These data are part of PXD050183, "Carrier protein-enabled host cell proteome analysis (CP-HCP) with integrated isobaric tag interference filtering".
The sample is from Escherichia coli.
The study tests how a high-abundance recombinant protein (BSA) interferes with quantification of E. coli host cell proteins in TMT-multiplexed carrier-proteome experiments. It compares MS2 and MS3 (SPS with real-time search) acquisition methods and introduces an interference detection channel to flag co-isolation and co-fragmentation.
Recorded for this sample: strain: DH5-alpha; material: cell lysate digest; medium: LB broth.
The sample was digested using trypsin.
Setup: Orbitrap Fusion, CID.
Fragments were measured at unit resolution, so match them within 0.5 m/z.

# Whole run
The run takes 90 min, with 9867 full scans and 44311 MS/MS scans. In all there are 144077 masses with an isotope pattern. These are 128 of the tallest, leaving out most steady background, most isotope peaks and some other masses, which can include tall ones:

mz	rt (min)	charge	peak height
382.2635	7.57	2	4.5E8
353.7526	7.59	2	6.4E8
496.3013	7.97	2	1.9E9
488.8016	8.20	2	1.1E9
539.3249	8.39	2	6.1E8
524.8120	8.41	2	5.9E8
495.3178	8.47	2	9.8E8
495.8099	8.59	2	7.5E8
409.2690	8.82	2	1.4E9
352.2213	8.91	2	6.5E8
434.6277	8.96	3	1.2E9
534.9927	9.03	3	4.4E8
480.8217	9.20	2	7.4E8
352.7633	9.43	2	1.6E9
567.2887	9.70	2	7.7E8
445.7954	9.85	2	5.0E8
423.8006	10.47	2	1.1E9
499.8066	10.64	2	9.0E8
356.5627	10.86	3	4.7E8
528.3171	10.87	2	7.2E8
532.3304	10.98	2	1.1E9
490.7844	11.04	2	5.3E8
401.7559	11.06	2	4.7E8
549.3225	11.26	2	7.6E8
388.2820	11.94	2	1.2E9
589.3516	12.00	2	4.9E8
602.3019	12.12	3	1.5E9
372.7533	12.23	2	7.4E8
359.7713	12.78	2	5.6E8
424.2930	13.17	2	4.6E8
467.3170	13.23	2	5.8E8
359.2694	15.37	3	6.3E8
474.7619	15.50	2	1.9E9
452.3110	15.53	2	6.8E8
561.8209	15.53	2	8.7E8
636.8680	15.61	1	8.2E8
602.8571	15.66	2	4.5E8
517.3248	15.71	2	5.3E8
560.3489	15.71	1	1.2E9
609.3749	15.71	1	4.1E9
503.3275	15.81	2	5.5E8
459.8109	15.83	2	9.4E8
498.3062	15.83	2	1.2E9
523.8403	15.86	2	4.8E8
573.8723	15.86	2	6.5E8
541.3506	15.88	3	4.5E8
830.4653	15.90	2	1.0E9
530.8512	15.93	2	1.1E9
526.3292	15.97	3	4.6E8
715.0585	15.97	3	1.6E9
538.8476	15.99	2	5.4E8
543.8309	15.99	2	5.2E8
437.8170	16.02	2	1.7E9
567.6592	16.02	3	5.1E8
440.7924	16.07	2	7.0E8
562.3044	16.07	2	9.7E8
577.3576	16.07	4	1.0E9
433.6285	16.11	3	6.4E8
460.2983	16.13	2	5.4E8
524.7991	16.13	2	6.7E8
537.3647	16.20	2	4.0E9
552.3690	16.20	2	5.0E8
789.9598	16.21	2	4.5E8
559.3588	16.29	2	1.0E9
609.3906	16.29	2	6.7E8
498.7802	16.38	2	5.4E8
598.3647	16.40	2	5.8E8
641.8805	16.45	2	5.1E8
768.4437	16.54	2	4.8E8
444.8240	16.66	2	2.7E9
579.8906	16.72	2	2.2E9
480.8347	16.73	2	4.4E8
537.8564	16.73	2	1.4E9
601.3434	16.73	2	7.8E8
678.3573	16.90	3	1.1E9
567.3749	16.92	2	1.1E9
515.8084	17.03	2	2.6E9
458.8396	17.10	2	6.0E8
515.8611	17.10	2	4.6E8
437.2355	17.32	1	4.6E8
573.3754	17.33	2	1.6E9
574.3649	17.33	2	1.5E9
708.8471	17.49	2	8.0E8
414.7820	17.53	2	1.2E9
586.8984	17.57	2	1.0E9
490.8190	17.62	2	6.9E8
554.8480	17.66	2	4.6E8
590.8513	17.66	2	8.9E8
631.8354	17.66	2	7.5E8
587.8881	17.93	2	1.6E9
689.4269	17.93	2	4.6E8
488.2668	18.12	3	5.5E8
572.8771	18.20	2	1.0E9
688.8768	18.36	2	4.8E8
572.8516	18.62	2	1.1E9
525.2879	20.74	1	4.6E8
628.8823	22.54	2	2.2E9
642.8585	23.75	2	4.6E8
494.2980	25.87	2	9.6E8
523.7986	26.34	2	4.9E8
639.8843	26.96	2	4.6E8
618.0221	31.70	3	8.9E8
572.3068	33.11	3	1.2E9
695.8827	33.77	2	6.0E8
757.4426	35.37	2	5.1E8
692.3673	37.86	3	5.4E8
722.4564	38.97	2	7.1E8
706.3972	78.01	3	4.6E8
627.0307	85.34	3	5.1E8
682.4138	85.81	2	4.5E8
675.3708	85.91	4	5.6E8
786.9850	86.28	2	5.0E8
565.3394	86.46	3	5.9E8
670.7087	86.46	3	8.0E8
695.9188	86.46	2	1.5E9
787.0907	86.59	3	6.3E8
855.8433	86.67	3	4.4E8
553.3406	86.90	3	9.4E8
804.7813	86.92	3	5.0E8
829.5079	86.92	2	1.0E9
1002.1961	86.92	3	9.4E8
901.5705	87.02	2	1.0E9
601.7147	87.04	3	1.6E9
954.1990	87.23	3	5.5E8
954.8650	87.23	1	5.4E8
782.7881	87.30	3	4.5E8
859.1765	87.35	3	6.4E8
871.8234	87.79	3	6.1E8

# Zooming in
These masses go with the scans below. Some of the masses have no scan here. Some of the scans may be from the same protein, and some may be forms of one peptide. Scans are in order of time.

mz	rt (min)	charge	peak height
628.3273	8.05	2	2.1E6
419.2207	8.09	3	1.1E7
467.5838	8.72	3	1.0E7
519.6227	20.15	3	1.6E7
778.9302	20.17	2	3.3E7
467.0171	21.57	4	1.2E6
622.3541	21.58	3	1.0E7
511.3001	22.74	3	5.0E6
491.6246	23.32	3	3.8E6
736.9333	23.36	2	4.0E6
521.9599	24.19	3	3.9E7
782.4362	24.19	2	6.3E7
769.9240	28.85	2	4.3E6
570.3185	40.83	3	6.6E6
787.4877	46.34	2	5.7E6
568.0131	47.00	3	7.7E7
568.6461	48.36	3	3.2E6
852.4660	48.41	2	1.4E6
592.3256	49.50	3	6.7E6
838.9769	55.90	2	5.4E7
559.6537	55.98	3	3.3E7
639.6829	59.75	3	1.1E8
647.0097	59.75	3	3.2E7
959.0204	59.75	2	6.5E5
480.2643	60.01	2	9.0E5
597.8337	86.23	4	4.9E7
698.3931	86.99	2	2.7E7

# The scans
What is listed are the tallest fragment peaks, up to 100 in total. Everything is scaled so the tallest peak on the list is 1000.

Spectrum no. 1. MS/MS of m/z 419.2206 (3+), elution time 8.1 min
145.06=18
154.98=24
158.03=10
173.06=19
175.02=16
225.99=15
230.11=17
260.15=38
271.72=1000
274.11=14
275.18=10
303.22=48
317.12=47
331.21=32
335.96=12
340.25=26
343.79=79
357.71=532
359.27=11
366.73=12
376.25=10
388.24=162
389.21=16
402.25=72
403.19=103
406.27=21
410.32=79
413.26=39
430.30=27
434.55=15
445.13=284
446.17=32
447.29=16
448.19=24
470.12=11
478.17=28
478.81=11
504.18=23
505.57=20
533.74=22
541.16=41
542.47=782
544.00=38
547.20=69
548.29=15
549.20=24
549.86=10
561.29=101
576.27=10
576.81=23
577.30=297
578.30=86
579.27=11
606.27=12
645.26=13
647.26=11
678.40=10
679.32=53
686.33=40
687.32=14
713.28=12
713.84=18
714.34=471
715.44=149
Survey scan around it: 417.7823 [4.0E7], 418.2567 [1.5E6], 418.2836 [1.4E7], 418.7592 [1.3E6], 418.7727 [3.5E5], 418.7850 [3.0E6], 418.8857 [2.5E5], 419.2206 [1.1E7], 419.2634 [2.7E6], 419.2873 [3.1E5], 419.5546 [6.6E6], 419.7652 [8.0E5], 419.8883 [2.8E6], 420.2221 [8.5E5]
Likeliest peptide: [TMT6plex]-SMEHPGAAAR
Chance of being right: 99%
Fragment annotation:
271.72 → y6++
340.25 → y7++
357.71 → b4++
388.24 → y4+
389.21 → y4+ iso1
406.27 → b5++
430.30 → b2-H2O+
445.13 → y5+
446.17 → y5+ iso1
448.19 → b2+
541.16 → b9++
542.47 → y6+
549.20 → a3+
577.30 → b3+
578.30 → b3+ iso1
679.32 → y7+
686.33 → a4+
714.34 → b4+
715.44 → b4+ iso1

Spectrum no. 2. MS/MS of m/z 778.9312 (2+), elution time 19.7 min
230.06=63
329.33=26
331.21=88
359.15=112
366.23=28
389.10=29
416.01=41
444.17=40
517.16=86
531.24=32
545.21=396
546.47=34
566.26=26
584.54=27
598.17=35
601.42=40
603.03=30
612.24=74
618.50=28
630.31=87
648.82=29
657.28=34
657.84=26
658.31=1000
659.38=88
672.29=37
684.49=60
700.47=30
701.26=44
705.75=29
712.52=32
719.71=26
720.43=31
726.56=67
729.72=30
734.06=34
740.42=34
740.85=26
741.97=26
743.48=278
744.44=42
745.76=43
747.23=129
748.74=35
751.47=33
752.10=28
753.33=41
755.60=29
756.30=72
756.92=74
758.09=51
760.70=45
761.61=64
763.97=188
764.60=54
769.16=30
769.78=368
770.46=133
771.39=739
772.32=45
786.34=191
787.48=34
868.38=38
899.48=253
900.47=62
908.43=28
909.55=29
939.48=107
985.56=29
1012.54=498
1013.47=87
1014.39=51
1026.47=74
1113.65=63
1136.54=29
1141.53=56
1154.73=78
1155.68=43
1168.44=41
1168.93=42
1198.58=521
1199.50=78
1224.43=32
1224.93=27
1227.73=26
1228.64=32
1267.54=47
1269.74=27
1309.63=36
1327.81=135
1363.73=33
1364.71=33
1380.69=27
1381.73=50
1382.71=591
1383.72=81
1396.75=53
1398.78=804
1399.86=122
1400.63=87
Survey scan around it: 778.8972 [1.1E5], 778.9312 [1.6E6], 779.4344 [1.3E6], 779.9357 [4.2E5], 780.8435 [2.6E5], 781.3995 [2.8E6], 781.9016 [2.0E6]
Likeliest peptide: [TMT6plex]-EGELIPASQIDR
Chance of being right: 99%
Fragment annotation:
331.21 → a1+
359.15 → b1+
517.16 → a3+
531.24 → y4+
545.21 → b3+
630.31 → a4+
658.31 → b4+
659.38 → b4+ iso1
672.29 → y6-NH3+
743.48 → a5+
753.33 → b5-H2O+
769.78 → precursor-H2O++
771.39 → b5+
772.32 → b5+ iso1
786.34 → y7+
787.48 → y7+ iso1
868.38 → b6+
899.48 → y8+
900.47 → y8+ iso1
939.48 → b7+
1012.54 → y9+
1013.47 → y9+ iso1
1026.47 → b8+
1136.54 → b9-H2O+
1141.53 → y10+
1198.58 → y11+
1199.50 → y11+ iso1
1364.71 → b11-H2O+
1382.71 → b11+
1383.72 → b11+ iso1

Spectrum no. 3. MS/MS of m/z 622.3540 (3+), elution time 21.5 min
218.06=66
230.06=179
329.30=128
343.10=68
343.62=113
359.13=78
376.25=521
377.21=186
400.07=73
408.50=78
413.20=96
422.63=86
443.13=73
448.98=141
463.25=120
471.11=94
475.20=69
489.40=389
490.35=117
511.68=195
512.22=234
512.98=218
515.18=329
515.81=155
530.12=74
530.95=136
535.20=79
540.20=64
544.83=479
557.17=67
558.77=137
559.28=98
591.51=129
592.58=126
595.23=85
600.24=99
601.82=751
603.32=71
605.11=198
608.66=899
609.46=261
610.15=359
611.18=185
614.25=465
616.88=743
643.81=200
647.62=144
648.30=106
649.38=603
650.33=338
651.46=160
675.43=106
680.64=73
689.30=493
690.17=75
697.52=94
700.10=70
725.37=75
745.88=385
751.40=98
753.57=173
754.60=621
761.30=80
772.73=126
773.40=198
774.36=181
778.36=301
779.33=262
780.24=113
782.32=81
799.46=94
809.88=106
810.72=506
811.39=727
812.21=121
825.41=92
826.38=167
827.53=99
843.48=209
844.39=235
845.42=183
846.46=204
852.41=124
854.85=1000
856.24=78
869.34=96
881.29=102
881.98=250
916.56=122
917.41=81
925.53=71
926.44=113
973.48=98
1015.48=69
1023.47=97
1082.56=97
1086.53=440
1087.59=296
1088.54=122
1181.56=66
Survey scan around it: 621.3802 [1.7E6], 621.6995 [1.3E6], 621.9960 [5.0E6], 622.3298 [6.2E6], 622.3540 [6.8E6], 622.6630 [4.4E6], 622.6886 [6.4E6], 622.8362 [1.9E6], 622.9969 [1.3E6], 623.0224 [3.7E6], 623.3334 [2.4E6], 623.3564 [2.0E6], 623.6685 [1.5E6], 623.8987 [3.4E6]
Likeliest peptide: [TMT6plex]-RAVEGTPFEC[Carbamidomethyl]LK[TMT6plex]
Chance of being right: 99%
Fragment annotation:
343.10 → b4++
376.25 → y1+
377.21 → y1+ iso1
463.25 → y5++
471.11 → b7++
489.40 → y2+
490.35 → y2+ iso1
512.22 → y6++
535.20 → b8-H2O++
608.66 → b9++
649.38 → y3+
650.33 → y3+ iso1
689.30 → b10++
725.37 → b5-NH3+
745.88 → b11++
761.30 → y4-NH3+
778.36 → y4+
843.48 → b6+
925.53 → y5+

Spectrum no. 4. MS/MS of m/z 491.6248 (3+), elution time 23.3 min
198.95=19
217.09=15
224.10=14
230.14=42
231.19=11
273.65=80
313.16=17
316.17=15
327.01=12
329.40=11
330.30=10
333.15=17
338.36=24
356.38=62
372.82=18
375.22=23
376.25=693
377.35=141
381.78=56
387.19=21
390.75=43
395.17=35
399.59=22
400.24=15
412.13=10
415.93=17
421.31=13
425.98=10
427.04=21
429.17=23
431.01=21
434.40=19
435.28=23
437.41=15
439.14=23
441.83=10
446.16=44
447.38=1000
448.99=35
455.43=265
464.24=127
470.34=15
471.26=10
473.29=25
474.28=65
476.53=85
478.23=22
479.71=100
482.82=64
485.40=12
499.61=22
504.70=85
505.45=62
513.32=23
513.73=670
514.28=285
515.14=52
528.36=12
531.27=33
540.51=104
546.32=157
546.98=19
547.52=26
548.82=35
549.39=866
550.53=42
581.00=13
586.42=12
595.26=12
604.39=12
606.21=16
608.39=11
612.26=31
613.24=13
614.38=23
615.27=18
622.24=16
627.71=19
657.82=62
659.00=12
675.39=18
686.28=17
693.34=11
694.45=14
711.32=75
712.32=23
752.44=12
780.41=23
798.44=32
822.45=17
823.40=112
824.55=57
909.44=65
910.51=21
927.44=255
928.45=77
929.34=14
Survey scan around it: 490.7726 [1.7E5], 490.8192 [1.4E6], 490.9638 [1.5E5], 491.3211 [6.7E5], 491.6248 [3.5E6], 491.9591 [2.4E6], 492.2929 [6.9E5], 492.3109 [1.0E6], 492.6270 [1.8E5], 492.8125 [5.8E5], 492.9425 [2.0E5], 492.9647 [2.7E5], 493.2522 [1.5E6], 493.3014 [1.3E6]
Likeliest peptide: QAIVAEVSEVAK[TMT6plex]
Chance of being right: 99%
Fragment annotation:
273.65 → y3++
376.25 → y1+
377.35 → y1+ iso1
395.17 → b4-NH3+
447.38 → y2+
455.43 → b9-H2O++
464.24 → b9++
504.70 → b10-H2O++
513.73 → b10++
531.27 → y8++
540.51 → b11-H2O++
546.32 → y3+
549.39 → b11++
612.26 → b6+
613.24 → b6+ iso1
711.32 → b7+
712.32 → b7+ iso1
780.41 → b8-H2O+
798.44 → b8+
909.44 → b9-H2O+
910.51 → b9-H2O+ iso1
927.44 → b9+
928.45 → b9+ iso1

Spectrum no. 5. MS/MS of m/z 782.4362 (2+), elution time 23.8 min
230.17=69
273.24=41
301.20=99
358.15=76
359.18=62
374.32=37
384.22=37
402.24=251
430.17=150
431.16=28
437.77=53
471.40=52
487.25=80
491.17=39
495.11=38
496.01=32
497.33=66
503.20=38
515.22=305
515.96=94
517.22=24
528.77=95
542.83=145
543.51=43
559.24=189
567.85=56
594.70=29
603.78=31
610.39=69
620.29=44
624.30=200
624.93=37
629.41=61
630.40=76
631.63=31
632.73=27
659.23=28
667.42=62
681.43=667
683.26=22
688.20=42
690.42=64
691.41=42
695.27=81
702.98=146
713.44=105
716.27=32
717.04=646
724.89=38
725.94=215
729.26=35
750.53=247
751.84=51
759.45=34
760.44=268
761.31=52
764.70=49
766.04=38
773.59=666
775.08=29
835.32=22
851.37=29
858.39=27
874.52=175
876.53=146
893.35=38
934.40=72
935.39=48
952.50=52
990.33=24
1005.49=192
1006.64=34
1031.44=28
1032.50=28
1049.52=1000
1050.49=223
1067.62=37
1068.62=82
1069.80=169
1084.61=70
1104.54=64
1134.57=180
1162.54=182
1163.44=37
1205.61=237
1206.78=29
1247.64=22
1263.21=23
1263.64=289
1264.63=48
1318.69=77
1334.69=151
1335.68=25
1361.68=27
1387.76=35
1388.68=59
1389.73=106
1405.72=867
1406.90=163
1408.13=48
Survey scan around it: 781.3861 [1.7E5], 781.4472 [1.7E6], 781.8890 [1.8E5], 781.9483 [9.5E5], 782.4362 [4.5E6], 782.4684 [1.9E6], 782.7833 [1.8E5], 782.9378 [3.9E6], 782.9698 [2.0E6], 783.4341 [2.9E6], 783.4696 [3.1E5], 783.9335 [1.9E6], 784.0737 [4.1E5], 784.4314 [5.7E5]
Likeliest peptide: [TMT6plex]-ATLPTYEEAIAR
Chance of being right: 99%
Fragment annotation:
273.24 → a1+
301.20 → b1+
359.18 → y3+
374.32 → a2+
384.22 → b2-H2O+
402.24 → b2+
430.17 → y4+
431.16 → y4+ iso1
487.25 → a3+
497.33 → b3-H2O+
515.22 → b3+
559.24 → y5+
695.27 → b5-H2O+
713.44 → b5+
773.59 → precursor-H2O++
851.37 → y7+
858.39 → b6-H2O+
876.53 → b6+
934.40 → y8-H2O+
952.50 → y8+
1005.49 → b7+
1006.64 → b7+ iso1
1031.44 → y9-H2O+
1032.50 → y9-NH3+
1049.52 → y9+
1050.49 → y9+ iso1
1134.57 → b8+
1162.54 → y10+
1163.44 → y10+ iso1
1205.61 → b9+
1206.78 → b9+ iso1
1263.64 → y11+
1264.63 → y11+ iso1
1318.69 → b10+
1389.73 → b11+

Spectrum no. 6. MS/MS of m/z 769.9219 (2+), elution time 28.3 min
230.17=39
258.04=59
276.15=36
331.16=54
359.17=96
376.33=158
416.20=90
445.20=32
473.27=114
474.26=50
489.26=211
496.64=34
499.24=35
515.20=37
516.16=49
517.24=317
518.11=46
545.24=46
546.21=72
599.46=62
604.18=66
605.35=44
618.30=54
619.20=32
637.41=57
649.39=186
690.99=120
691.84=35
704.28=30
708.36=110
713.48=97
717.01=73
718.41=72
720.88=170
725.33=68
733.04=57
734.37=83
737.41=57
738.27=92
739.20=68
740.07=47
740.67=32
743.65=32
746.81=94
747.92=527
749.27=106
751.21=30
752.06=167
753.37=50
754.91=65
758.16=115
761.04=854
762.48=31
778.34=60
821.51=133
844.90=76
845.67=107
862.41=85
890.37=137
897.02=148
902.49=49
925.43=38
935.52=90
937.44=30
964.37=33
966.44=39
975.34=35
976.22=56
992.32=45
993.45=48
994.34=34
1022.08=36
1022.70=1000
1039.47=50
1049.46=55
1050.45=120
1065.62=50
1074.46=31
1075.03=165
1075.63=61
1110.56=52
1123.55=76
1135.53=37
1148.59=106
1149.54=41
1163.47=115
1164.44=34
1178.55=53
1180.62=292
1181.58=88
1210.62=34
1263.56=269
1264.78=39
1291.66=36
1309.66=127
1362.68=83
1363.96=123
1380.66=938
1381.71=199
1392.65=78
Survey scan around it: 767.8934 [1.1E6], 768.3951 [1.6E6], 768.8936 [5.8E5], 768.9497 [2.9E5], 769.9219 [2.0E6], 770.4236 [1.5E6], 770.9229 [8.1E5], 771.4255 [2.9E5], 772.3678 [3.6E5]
Against scan 3, the neutral mass is about 326.21 Da lighter. The peaks in common include that scan's y1+, y3+, y4+ and y5+. Shifted by that mass: scan 3's b6+ to 517.24 (b3+ here).
Likeliest peptide: [TMT6plex]-EGTPFEC[Carbamidomethyl]LK[TMT6plex]
Chance of being right: 99%
Fragment annotation:
331.16 → a1+
359.17 → b1+
376.33 → y1+
416.20 → b2+
489.26 → y2+ or a3+
499.24 → b3-H2O+
517.24 → b3+
518.11 → b3+ iso1
649.39 → y3+
761.04 → precursor-H2O++
778.34 → y4+
862.41 → a6+
890.37 → b6+
925.43 → y5+
1022.70 → y6+
1050.45 → b7+
1123.55 → y7+
1163.47 → b8+
1164.44 → b8+ iso1
1180.62 → y8+
1181.58 → y8+ iso1

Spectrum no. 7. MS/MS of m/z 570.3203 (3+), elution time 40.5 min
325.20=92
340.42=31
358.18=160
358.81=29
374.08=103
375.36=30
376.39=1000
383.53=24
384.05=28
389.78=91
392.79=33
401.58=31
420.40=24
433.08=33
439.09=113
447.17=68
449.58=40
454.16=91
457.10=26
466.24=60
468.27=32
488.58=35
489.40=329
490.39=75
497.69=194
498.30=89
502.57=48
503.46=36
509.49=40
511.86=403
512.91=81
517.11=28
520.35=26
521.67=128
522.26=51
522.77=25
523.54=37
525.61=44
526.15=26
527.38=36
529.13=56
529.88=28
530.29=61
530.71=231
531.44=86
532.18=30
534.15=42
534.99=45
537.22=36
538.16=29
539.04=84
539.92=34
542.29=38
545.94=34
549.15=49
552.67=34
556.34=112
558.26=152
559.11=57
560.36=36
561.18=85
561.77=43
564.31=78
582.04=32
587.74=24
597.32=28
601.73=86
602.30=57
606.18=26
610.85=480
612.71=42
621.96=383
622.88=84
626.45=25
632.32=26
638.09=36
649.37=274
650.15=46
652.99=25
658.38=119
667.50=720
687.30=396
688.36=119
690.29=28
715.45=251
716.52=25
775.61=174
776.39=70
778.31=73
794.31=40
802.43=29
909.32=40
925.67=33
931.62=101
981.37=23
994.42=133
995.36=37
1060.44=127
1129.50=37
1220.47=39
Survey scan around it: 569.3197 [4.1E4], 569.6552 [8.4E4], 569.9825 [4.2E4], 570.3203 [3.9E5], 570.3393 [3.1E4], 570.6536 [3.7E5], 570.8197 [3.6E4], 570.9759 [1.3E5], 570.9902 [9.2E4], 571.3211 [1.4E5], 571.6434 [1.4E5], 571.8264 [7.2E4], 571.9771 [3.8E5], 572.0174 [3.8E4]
Against scan 3, this peptide measures about 156.10 Da lighter. The peaks in common include scan 3's y1+, y2+, y3+, y4+ and y6++. Shifted by that mass, divided by the ion's charge: scan 3's b6+ to 687.30 (b5+ here), b9++ to 530.71 (b8++ here), b10++ to 610.85 (b9++ here), b11++ to 667.50 (b10++ here).
Likeliest peptide: [TMT6plex]-AVEGTPFEC[Carbamidomethyl]LK[TMT6plex]
Chance of being right: 99%
Fragment annotation:
325.20 → y3++
358.18 → y1-H2O+
376.39 → y1+
389.78 → y4++
489.40 → y2+
490.39 → y2+ iso1
511.86 → y6++
530.71 → b8++
558.26 → a4+
601.73 → b9-H2O++
610.85 → b9++
649.37 → y3+
658.38 → b10-H2O++
667.50 → b10++
687.30 → b5+
688.36 → b5+ iso1
778.31 → y4+
931.62 → b7+
1060.44 → b8+
1220.47 → b9+

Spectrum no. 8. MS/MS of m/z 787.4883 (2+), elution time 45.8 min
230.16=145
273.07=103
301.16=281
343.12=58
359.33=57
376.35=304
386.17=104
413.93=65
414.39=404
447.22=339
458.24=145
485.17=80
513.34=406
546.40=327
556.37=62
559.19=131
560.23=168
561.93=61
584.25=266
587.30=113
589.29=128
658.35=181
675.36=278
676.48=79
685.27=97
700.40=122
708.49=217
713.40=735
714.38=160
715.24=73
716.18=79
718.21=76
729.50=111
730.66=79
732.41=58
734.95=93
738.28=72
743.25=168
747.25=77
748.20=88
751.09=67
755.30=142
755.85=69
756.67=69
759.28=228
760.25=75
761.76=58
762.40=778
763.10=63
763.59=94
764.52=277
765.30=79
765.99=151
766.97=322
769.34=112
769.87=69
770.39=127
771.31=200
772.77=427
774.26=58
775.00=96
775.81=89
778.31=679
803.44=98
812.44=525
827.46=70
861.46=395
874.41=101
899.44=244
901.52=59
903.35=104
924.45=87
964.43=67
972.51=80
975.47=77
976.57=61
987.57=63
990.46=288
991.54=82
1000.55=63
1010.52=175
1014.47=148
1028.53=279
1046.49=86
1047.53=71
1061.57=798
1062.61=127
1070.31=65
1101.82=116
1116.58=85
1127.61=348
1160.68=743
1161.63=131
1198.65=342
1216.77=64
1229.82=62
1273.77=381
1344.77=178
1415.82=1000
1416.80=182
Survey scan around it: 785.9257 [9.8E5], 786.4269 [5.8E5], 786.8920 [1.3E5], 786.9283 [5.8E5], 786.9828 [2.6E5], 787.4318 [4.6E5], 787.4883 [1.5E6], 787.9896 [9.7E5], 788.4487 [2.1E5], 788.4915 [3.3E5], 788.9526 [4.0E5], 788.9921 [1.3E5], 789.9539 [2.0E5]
Compared with scan 4, the neutral mass is about 101.11 Da heavier. Shared peaks include that scan's y1+, y2+ and y3+. Shifted by that mass: that scan's b6+ to 713.40 (b5+ here), b7+ to 812.44 (b6+ here), b8+ to 899.44 (b7+ here), b9+ to 1028.53 (b8+ here).
Likeliest peptide: [TMT6plex]-AIVAEVSEVAK[TMT6plex]
Chance of being right: 99%
Fragment annotation:
273.07 → a1+
301.16 → b1+
376.35 → y1+
386.17 → a2+
414.39 → b2+
447.22 → y2+
513.34 → b3+
546.40 → y3+
556.37 → a4+
584.25 → b4+
658.35 → y4-NH3+
675.36 → y4+
676.48 → y4+ iso1
713.40 → b5+
714.38 → b5+ iso1
762.40 → y5+
778.31 → precursor-H2O++
812.44 → b6+
861.46 → y6+
899.44 → b7+
972.51 → y7-H2O+
990.46 → y7+
991.54 → y7+ iso1
1000.55 → a8+
1010.52 → b8-H2O+
1028.53 → b8+
1061.57 → y8+
1062.61 → y8+ iso1
1127.61 → b9+
1160.68 → y9+
1161.63 → y9+ iso1
1198.65 → b10+
1273.77 → y10+

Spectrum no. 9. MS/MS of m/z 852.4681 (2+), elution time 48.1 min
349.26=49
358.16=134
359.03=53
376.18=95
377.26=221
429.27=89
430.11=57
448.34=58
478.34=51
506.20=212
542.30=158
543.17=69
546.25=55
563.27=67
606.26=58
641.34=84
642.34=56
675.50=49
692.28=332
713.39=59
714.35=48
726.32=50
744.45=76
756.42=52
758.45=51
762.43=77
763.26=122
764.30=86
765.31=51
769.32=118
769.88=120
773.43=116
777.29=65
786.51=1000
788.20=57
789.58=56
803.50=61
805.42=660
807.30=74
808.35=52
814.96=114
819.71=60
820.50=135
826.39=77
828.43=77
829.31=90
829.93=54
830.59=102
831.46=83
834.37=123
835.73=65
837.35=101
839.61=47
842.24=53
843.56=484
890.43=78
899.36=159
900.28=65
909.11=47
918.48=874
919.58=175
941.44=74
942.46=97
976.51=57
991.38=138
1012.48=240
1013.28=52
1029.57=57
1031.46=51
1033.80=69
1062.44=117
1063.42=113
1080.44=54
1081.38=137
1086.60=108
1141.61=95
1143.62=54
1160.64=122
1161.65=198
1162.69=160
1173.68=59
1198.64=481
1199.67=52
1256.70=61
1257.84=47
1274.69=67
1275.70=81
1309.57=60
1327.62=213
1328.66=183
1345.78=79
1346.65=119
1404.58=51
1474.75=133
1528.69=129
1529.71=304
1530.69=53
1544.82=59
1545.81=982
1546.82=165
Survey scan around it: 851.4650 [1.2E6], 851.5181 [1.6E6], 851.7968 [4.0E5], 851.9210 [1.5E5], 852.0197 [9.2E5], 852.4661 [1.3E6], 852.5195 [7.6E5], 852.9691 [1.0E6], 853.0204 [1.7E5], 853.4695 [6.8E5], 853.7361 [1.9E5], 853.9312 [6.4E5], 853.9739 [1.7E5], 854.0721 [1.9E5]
Against scan 2, the neutral mass is about 147.07 Da heavier. Shared peaks include that scan's y7+, y8+, y9+, y10+ and y11+. Shifted by that mass: scan 2's b1+ to 506.20 (b2+ here), b3+ to 692.28 (b4+ here), b4+ to 805.42 (b5+ here), b5+ to 918.48 (b6+ here), b7+ to 1086.60 (b8+ here).
Likeliest peptide: [TMT6plex]-FEGELIPASQIDR
Chance of being right: 99%
Fragment annotation:
349.26 → a1+
377.26 → b1+
478.34 → a2+
506.20 → b2+
563.27 → b3+
692.28 → b4+
769.32 → y7-NH3+
777.29 → a5+
786.51 → y7+
805.42 → b5+
843.56 → precursor-H2O++
890.43 → a6+
899.36 → y8+
900.28 → y8+ iso1
918.48 → b6+
919.58 → b6+ iso1
1012.48 → y9+
1086.60 → b8+
1141.61 → y10+
1173.68 → b9+
1198.64 → y11+
1199.67 → y11+ iso1
1309.57 → y12-H2O+
1327.62 → y12+
1328.66 → y12+ iso1
1529.71 → b12+
1530.69 → b12+ iso1

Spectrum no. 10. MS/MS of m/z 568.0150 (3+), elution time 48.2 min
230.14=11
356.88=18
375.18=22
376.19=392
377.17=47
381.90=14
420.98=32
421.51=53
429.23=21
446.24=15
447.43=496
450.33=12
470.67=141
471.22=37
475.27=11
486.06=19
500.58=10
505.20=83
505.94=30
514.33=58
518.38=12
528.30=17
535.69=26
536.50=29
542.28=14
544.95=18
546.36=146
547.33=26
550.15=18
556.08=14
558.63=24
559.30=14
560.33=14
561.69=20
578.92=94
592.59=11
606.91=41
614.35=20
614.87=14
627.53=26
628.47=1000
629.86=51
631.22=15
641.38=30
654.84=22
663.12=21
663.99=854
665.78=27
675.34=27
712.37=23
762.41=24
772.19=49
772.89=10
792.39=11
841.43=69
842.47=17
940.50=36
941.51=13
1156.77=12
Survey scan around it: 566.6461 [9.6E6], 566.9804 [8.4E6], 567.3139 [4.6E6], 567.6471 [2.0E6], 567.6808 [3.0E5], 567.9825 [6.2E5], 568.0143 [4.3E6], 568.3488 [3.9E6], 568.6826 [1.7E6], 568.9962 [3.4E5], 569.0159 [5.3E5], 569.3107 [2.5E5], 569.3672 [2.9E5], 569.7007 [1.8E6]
Compared with scan 4, this peptide measures about 229.17 Da heavier. The peaks in common include scan 4's y1+, y2+ and y3+. Shifted by that mass, divided by the ion's charge: that scan's b6+ to 841.43, b7+ to 940.50, b9++ to 578.92, b10++ to 628.47, b11++ to 663.99.
Likeliest peptide: [TMT6plex]-QAIVAEVSEVAK[TMT6plex]
Chance of being right: 99%
Fragment annotation:
376.19 → y1+
377.17 → y1+ iso1
447.43 → y2+
470.67 → b7++
505.20 → b8-H2O++
546.36 → y3+
547.33 → y3+ iso1
578.92 → b9++
628.47 → b10++
641.38 → b4+
654.84 → b11-H2O++
663.99 → b11++
675.34 → y4+
712.37 → b5+
762.41 → y5+
841.43 → b6+
842.47 → b6+ iso1
940.50 → b7+
941.51 → b7+ iso1

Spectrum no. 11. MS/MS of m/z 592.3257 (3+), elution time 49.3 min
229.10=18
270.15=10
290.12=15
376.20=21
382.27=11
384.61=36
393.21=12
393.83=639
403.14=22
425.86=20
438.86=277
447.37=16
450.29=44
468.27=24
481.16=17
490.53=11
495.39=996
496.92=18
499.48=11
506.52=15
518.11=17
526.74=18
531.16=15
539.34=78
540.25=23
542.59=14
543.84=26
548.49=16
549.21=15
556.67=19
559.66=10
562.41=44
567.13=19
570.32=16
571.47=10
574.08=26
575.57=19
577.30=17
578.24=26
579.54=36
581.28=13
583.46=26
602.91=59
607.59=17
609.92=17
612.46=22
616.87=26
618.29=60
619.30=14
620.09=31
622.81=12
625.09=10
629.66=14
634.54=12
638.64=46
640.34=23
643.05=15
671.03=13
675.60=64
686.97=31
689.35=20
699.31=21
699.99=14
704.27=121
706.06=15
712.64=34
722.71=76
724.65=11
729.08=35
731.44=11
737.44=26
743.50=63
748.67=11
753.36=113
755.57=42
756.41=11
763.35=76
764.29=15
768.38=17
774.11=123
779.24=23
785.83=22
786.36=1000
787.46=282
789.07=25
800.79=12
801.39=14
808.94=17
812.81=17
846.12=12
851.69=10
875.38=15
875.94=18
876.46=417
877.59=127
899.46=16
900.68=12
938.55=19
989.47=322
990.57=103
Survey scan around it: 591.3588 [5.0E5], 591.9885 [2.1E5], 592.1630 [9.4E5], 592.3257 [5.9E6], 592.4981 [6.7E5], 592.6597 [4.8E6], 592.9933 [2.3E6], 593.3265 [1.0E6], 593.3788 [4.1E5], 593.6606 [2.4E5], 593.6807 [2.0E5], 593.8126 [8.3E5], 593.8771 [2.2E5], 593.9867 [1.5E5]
Against scan 9, this peptide measures about 71.03 Da heavier. The peaks in common include scan 9's y7+. Shifted by that mass: scan 9's b4+ to 763.35 (b5+ here), b5+ to 876.46 (b6+ here), b6+ to 989.47 (b7+ here).
Likeliest peptide: [TMT6plex]-AFEGELIPASQIDR
Chance of being right: 99%
Fragment annotation:
393.83 → y7++
403.14 → y3+
438.86 → b6++
450.29 → y8++
495.39 → b7++
543.84 → b8++
618.29 → y5+
619.30 → y5+ iso1
686.97 → b11++
689.35 → y6+
743.50 → b12++
763.35 → b5+
764.29 → b5+ iso1
786.36 → y7+
787.46 → y7+ iso1
876.46 → b6+
877.59 → b6+ iso1
989.47 → b7+
990.57 → b7+ iso1

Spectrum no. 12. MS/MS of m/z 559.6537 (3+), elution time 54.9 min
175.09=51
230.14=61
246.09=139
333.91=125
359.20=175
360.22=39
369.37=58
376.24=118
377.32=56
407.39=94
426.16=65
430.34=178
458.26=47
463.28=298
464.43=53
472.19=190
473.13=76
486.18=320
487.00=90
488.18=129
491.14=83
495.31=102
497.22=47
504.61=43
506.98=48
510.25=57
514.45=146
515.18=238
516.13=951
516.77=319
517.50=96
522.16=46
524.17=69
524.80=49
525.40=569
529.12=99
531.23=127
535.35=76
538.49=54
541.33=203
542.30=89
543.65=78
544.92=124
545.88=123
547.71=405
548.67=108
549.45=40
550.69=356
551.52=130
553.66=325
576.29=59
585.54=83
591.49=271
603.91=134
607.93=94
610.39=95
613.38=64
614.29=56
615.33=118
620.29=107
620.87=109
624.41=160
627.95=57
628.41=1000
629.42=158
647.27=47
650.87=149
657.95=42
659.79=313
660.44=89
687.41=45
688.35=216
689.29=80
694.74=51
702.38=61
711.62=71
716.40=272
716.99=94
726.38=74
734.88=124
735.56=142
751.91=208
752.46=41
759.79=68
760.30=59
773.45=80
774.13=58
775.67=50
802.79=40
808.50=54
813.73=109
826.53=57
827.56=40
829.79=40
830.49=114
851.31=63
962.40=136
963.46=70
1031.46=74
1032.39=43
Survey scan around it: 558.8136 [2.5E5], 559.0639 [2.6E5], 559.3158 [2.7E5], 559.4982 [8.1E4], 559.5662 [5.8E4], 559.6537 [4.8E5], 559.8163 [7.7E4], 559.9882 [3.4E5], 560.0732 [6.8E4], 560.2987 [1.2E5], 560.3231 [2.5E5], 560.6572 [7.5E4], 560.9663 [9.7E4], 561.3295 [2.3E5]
Compared with scan 5, this peptide measures about 113.08 Da heavier. Shared peaks include that scan's y3+, y4+ and y7+. Shifted by that mass: scan 5's b3+ to 628.41 (b4+ here), b5+ to 826.53 (b6+ here).
Likeliest peptide: [TMT6plex]-LATLPTYEEAIAR
Chance of being right: 99%
Fragment annotation:
175.09 → y1+
246.09 → y2+
359.20 → y3+
360.22 → y3+ iso1
426.16 → y7++
430.34 → y4+
486.18 → b7-H2O++
495.31 → b7++
525.40 → y9++
541.33 → y5-H2O+
550.69 → b8-H2O++
553.66 → precursor-H2O+++
610.39 → b4-H2O+
615.33 → b9-H2O++
624.41 → b9++
628.41 → b4+
629.42 → b4+ iso1
650.87 → b10-H2O++
659.79 → b10++
688.35 → y6+
689.29 → y6+ iso1
716.40 → b11++
751.91 → b12++
808.50 → b6-H2O+
826.53 → b6+
851.31 → y7+
1031.46 → y9-H2O+
1032.39 → y9-H2O+ iso1

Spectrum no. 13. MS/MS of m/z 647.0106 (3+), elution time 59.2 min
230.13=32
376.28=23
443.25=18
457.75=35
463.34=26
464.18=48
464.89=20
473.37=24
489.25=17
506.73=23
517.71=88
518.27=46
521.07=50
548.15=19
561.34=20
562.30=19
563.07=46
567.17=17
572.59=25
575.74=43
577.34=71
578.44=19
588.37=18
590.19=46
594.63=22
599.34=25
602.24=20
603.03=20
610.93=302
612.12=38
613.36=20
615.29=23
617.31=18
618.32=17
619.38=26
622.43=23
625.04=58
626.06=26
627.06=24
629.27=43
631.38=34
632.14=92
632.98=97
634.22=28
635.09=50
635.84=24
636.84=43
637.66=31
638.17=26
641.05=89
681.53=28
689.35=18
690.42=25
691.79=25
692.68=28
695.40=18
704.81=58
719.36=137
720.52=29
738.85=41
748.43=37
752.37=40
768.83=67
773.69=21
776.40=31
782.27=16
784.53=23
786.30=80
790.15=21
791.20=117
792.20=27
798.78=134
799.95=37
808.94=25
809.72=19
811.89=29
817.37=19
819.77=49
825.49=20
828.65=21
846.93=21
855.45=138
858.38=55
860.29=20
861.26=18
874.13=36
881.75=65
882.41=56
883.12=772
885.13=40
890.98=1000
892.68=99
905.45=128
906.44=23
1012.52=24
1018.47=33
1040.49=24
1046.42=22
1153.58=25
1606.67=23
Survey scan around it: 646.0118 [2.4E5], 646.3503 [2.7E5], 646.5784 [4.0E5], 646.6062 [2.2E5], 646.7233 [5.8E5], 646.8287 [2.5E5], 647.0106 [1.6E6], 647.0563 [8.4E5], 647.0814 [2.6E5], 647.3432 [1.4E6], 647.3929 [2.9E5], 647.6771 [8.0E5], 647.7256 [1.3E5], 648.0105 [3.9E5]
Likeliest peptide: [TMT6plex]-AAAFEGELIPASQIDR with a sodium ion in place of a proton (+21.982 Da) (unlocalised)
Chance of being right: 40%
Fragment annotation:
443.25 → b3+
577.34 → b9++
641.05 → precursor-H2O+++
689.35 → y6+
784.53 → y14++
786.30 → y7+
825.49 → b14++
883.12 → b15++
1012.52 → y9+
1040.49 → b8+
1153.58 → b9+

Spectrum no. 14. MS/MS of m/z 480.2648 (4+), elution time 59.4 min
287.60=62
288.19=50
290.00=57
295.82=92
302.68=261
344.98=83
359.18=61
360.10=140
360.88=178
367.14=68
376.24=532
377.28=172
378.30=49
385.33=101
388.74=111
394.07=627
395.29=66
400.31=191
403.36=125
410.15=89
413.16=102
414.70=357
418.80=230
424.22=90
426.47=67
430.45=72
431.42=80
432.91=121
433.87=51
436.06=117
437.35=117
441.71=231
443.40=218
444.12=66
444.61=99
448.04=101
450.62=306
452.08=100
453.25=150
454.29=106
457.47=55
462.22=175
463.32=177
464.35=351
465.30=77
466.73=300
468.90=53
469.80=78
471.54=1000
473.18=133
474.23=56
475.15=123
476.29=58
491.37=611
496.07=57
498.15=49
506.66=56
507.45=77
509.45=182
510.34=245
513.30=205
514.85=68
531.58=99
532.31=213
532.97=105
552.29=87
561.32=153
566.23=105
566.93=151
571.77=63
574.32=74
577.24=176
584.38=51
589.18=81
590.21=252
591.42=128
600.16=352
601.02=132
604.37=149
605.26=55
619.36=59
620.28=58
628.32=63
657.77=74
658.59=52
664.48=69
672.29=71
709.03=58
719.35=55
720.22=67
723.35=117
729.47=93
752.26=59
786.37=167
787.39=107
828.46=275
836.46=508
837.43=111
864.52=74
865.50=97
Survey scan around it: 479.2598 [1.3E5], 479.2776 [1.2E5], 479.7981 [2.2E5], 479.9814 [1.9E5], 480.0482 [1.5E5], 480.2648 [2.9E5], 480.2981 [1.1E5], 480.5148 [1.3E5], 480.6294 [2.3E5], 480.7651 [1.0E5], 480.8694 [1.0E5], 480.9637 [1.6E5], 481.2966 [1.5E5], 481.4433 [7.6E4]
Likeliest peptide: [TMT6plex]-AAAFEGELIPASQIDR as its M+1 isotope
Chance of being right: 85%
Other possibilities: [TMT6plex]-AAAFEGELIPASQ[Deamidated]IDR [15%]
Fragment annotation, taking the likeliest candidate:
290.00 → y2+
403.36 → y3+
443.40 → b3+
450.62 → y8++
513.30 → y4-H2O+
590.21 → b4+
600.16 → y11++
664.48 → y12++
719.35 → b5+
786.37 → y7+
787.39 → y7+ iso1

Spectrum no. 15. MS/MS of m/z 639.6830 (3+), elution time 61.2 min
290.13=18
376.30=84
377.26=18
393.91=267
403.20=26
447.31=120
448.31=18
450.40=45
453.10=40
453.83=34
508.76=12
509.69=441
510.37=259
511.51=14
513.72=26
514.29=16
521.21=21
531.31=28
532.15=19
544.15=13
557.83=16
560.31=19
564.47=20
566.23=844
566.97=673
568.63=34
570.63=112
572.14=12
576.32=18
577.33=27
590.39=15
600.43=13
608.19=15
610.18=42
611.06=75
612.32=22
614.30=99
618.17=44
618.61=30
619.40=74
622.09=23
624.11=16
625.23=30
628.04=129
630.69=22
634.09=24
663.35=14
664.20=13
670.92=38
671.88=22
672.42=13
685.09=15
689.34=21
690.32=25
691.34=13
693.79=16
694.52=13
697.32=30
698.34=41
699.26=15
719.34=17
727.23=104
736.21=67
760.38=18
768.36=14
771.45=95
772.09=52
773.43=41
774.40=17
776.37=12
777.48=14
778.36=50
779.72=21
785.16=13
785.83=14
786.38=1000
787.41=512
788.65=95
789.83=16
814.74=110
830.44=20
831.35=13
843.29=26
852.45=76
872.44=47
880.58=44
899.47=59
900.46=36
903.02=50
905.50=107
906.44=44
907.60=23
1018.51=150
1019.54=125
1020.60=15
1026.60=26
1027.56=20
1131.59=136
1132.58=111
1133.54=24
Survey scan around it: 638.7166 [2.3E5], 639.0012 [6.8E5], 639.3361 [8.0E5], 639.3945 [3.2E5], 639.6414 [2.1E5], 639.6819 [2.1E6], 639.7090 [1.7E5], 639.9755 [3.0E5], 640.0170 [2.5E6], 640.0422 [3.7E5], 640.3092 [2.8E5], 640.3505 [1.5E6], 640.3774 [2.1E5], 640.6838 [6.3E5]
Relative to scan 11, this peptide measures about 142.07 Da heavier. Recurring here: scan 11's y3+, y5+, y6+, y7+, y7++ and y8++. Moved by the same mass, divided by the ion's charge: that scan's b5+ to 905.50 (b7+ here), b6+ to 1018.51 (b8+ here), b6++ to 509.69 (b8++ here), b7+ to 1131.59 (b9+ here), b7++ to 566.23 (b9++ here).
Likeliest peptide: [TMT6plex]-AAAFEGELIPASQIDR
Chance of being right: 99%
Fragment annotation:
393.91 → y7++
403.20 → y3+
450.40 → y8++
509.69 → b8++
531.31 → y4+
566.23 → b9++
618.17 → y5+
689.34 → y6+
773.43 → y14++
786.38 → y7+
787.41 → y7+ iso1
814.74 → b14++
899.47 → y8+
900.46 → y8+ iso1
905.50 → b7+
906.44 → b7+ iso1
1018.51 → b8+
1131.59 → b9+
1132.58 → b9+ iso1

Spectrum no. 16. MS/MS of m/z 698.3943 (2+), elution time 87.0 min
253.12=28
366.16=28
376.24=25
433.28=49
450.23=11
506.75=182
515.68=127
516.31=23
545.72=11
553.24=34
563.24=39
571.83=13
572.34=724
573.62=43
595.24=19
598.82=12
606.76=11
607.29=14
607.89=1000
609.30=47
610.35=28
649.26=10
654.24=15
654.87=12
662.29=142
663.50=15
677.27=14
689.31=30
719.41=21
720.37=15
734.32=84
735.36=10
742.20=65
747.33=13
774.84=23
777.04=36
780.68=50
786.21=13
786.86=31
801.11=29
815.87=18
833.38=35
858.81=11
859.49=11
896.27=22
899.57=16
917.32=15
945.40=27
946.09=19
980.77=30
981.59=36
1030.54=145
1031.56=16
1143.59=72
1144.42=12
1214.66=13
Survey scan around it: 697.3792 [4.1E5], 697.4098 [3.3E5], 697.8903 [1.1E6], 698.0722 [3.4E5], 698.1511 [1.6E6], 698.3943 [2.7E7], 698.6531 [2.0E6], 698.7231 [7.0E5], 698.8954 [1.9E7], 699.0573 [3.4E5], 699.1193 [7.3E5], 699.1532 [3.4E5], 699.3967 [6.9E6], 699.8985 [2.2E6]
Likeliest peptide: [TMT6plex]-DAFVGPTLIAY
Chance of being right: 99%
Fragment annotation:
253.12 → y2+
366.16 → y3+
563.24 → b3+
662.29 → b4+
689.31 → precursor-H2O++
719.41 → b5+
734.32 → y7+
735.36 → y7+ iso1
833.38 → y8+
1030.54 → b8+
1031.56 → b8+ iso1
1143.59 → b9+
1144.42 → b9+ iso1
1214.66 → b10+

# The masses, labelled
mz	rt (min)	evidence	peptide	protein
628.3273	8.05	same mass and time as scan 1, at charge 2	[TMT6plex]-SMEHPGAAAR	rplJ
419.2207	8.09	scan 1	[TMT6plex]-SMEHPGAAAR	rplJ
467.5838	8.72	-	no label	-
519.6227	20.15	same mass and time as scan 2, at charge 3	[TMT6plex]-EGELIPASQIDR	rplJ
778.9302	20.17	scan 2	[TMT6plex]-EGELIPASQIDR	rplJ
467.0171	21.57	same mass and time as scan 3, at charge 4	[TMT6plex]-RAVEGTPFEC[Carbamidomethyl]LK[TMT6plex]	rplJ
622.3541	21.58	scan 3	[TMT6plex]-RAVEGTPFEC[Carbamidomethyl]LK[TMT6plex]	rplJ
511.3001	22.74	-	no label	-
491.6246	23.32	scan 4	QAIVAEVSEVAK[TMT6plex]	rplJ
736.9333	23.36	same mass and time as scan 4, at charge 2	QAIVAEVSEVAK[TMT6plex]	rplJ
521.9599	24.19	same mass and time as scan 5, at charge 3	[TMT6plex]-ATLPTYEEAIAR	rplJ
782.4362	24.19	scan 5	[TMT6plex]-ATLPTYEEAIAR	rplJ
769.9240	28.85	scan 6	[TMT6plex]-EGTPFEC[Carbamidomethyl]LK[TMT6plex]	rplJ
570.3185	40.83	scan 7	[TMT6plex]-AVEGTPFEC[Carbamidomethyl]LK[TMT6plex]	rplJ
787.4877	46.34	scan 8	[TMT6plex]-AIVAEVSEVAK[TMT6plex]	rplJ
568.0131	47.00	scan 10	[TMT6plex]-QAIVAEVSEVAK[TMT6plex]	rplJ
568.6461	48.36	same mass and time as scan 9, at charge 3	[TMT6plex]-FEGELIPASQIDR	rplJ
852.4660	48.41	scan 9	[TMT6plex]-FEGELIPASQIDR	rplJ
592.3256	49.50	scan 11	[TMT6plex]-AFEGELIPASQIDR	rplJ
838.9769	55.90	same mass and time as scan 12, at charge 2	[TMT6plex]-LATLPTYEEAIAR	rplJ
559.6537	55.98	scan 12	[TMT6plex]-LATLPTYEEAIAR	rplJ
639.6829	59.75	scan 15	[TMT6plex]-AAAFEGELIPASQIDR	rplJ
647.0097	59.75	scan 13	[TMT6plex]-AAAFEGELIPASQIDR with a sodium ion in place of a proton (+21.982 Da); the site is not settled (only a guess)	rplJ, if the peptide is right
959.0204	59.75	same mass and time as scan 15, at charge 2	[TMT6plex]-AAAFEGELIPASQIDR	rplJ
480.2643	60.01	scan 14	[TMT6plex]-AAAFEGELIPASQIDR as its M+1 isotope	rplJ
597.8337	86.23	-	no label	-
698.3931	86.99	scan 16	[TMT6plex]-DAFVGPTLIAY	rplJ

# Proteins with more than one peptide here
- Scans 1, 2, 3, 4, 5, 6, 7, 8, 9, 10, 11, 12, 14, 15 and 16: 13 peptides of Large ribosomal subunit protein uL10 (rplJ, P0A7J5). These scans cover residues 9-20, 62-94 and 110-138 of its 165 residues. Scan 13 may belong here too.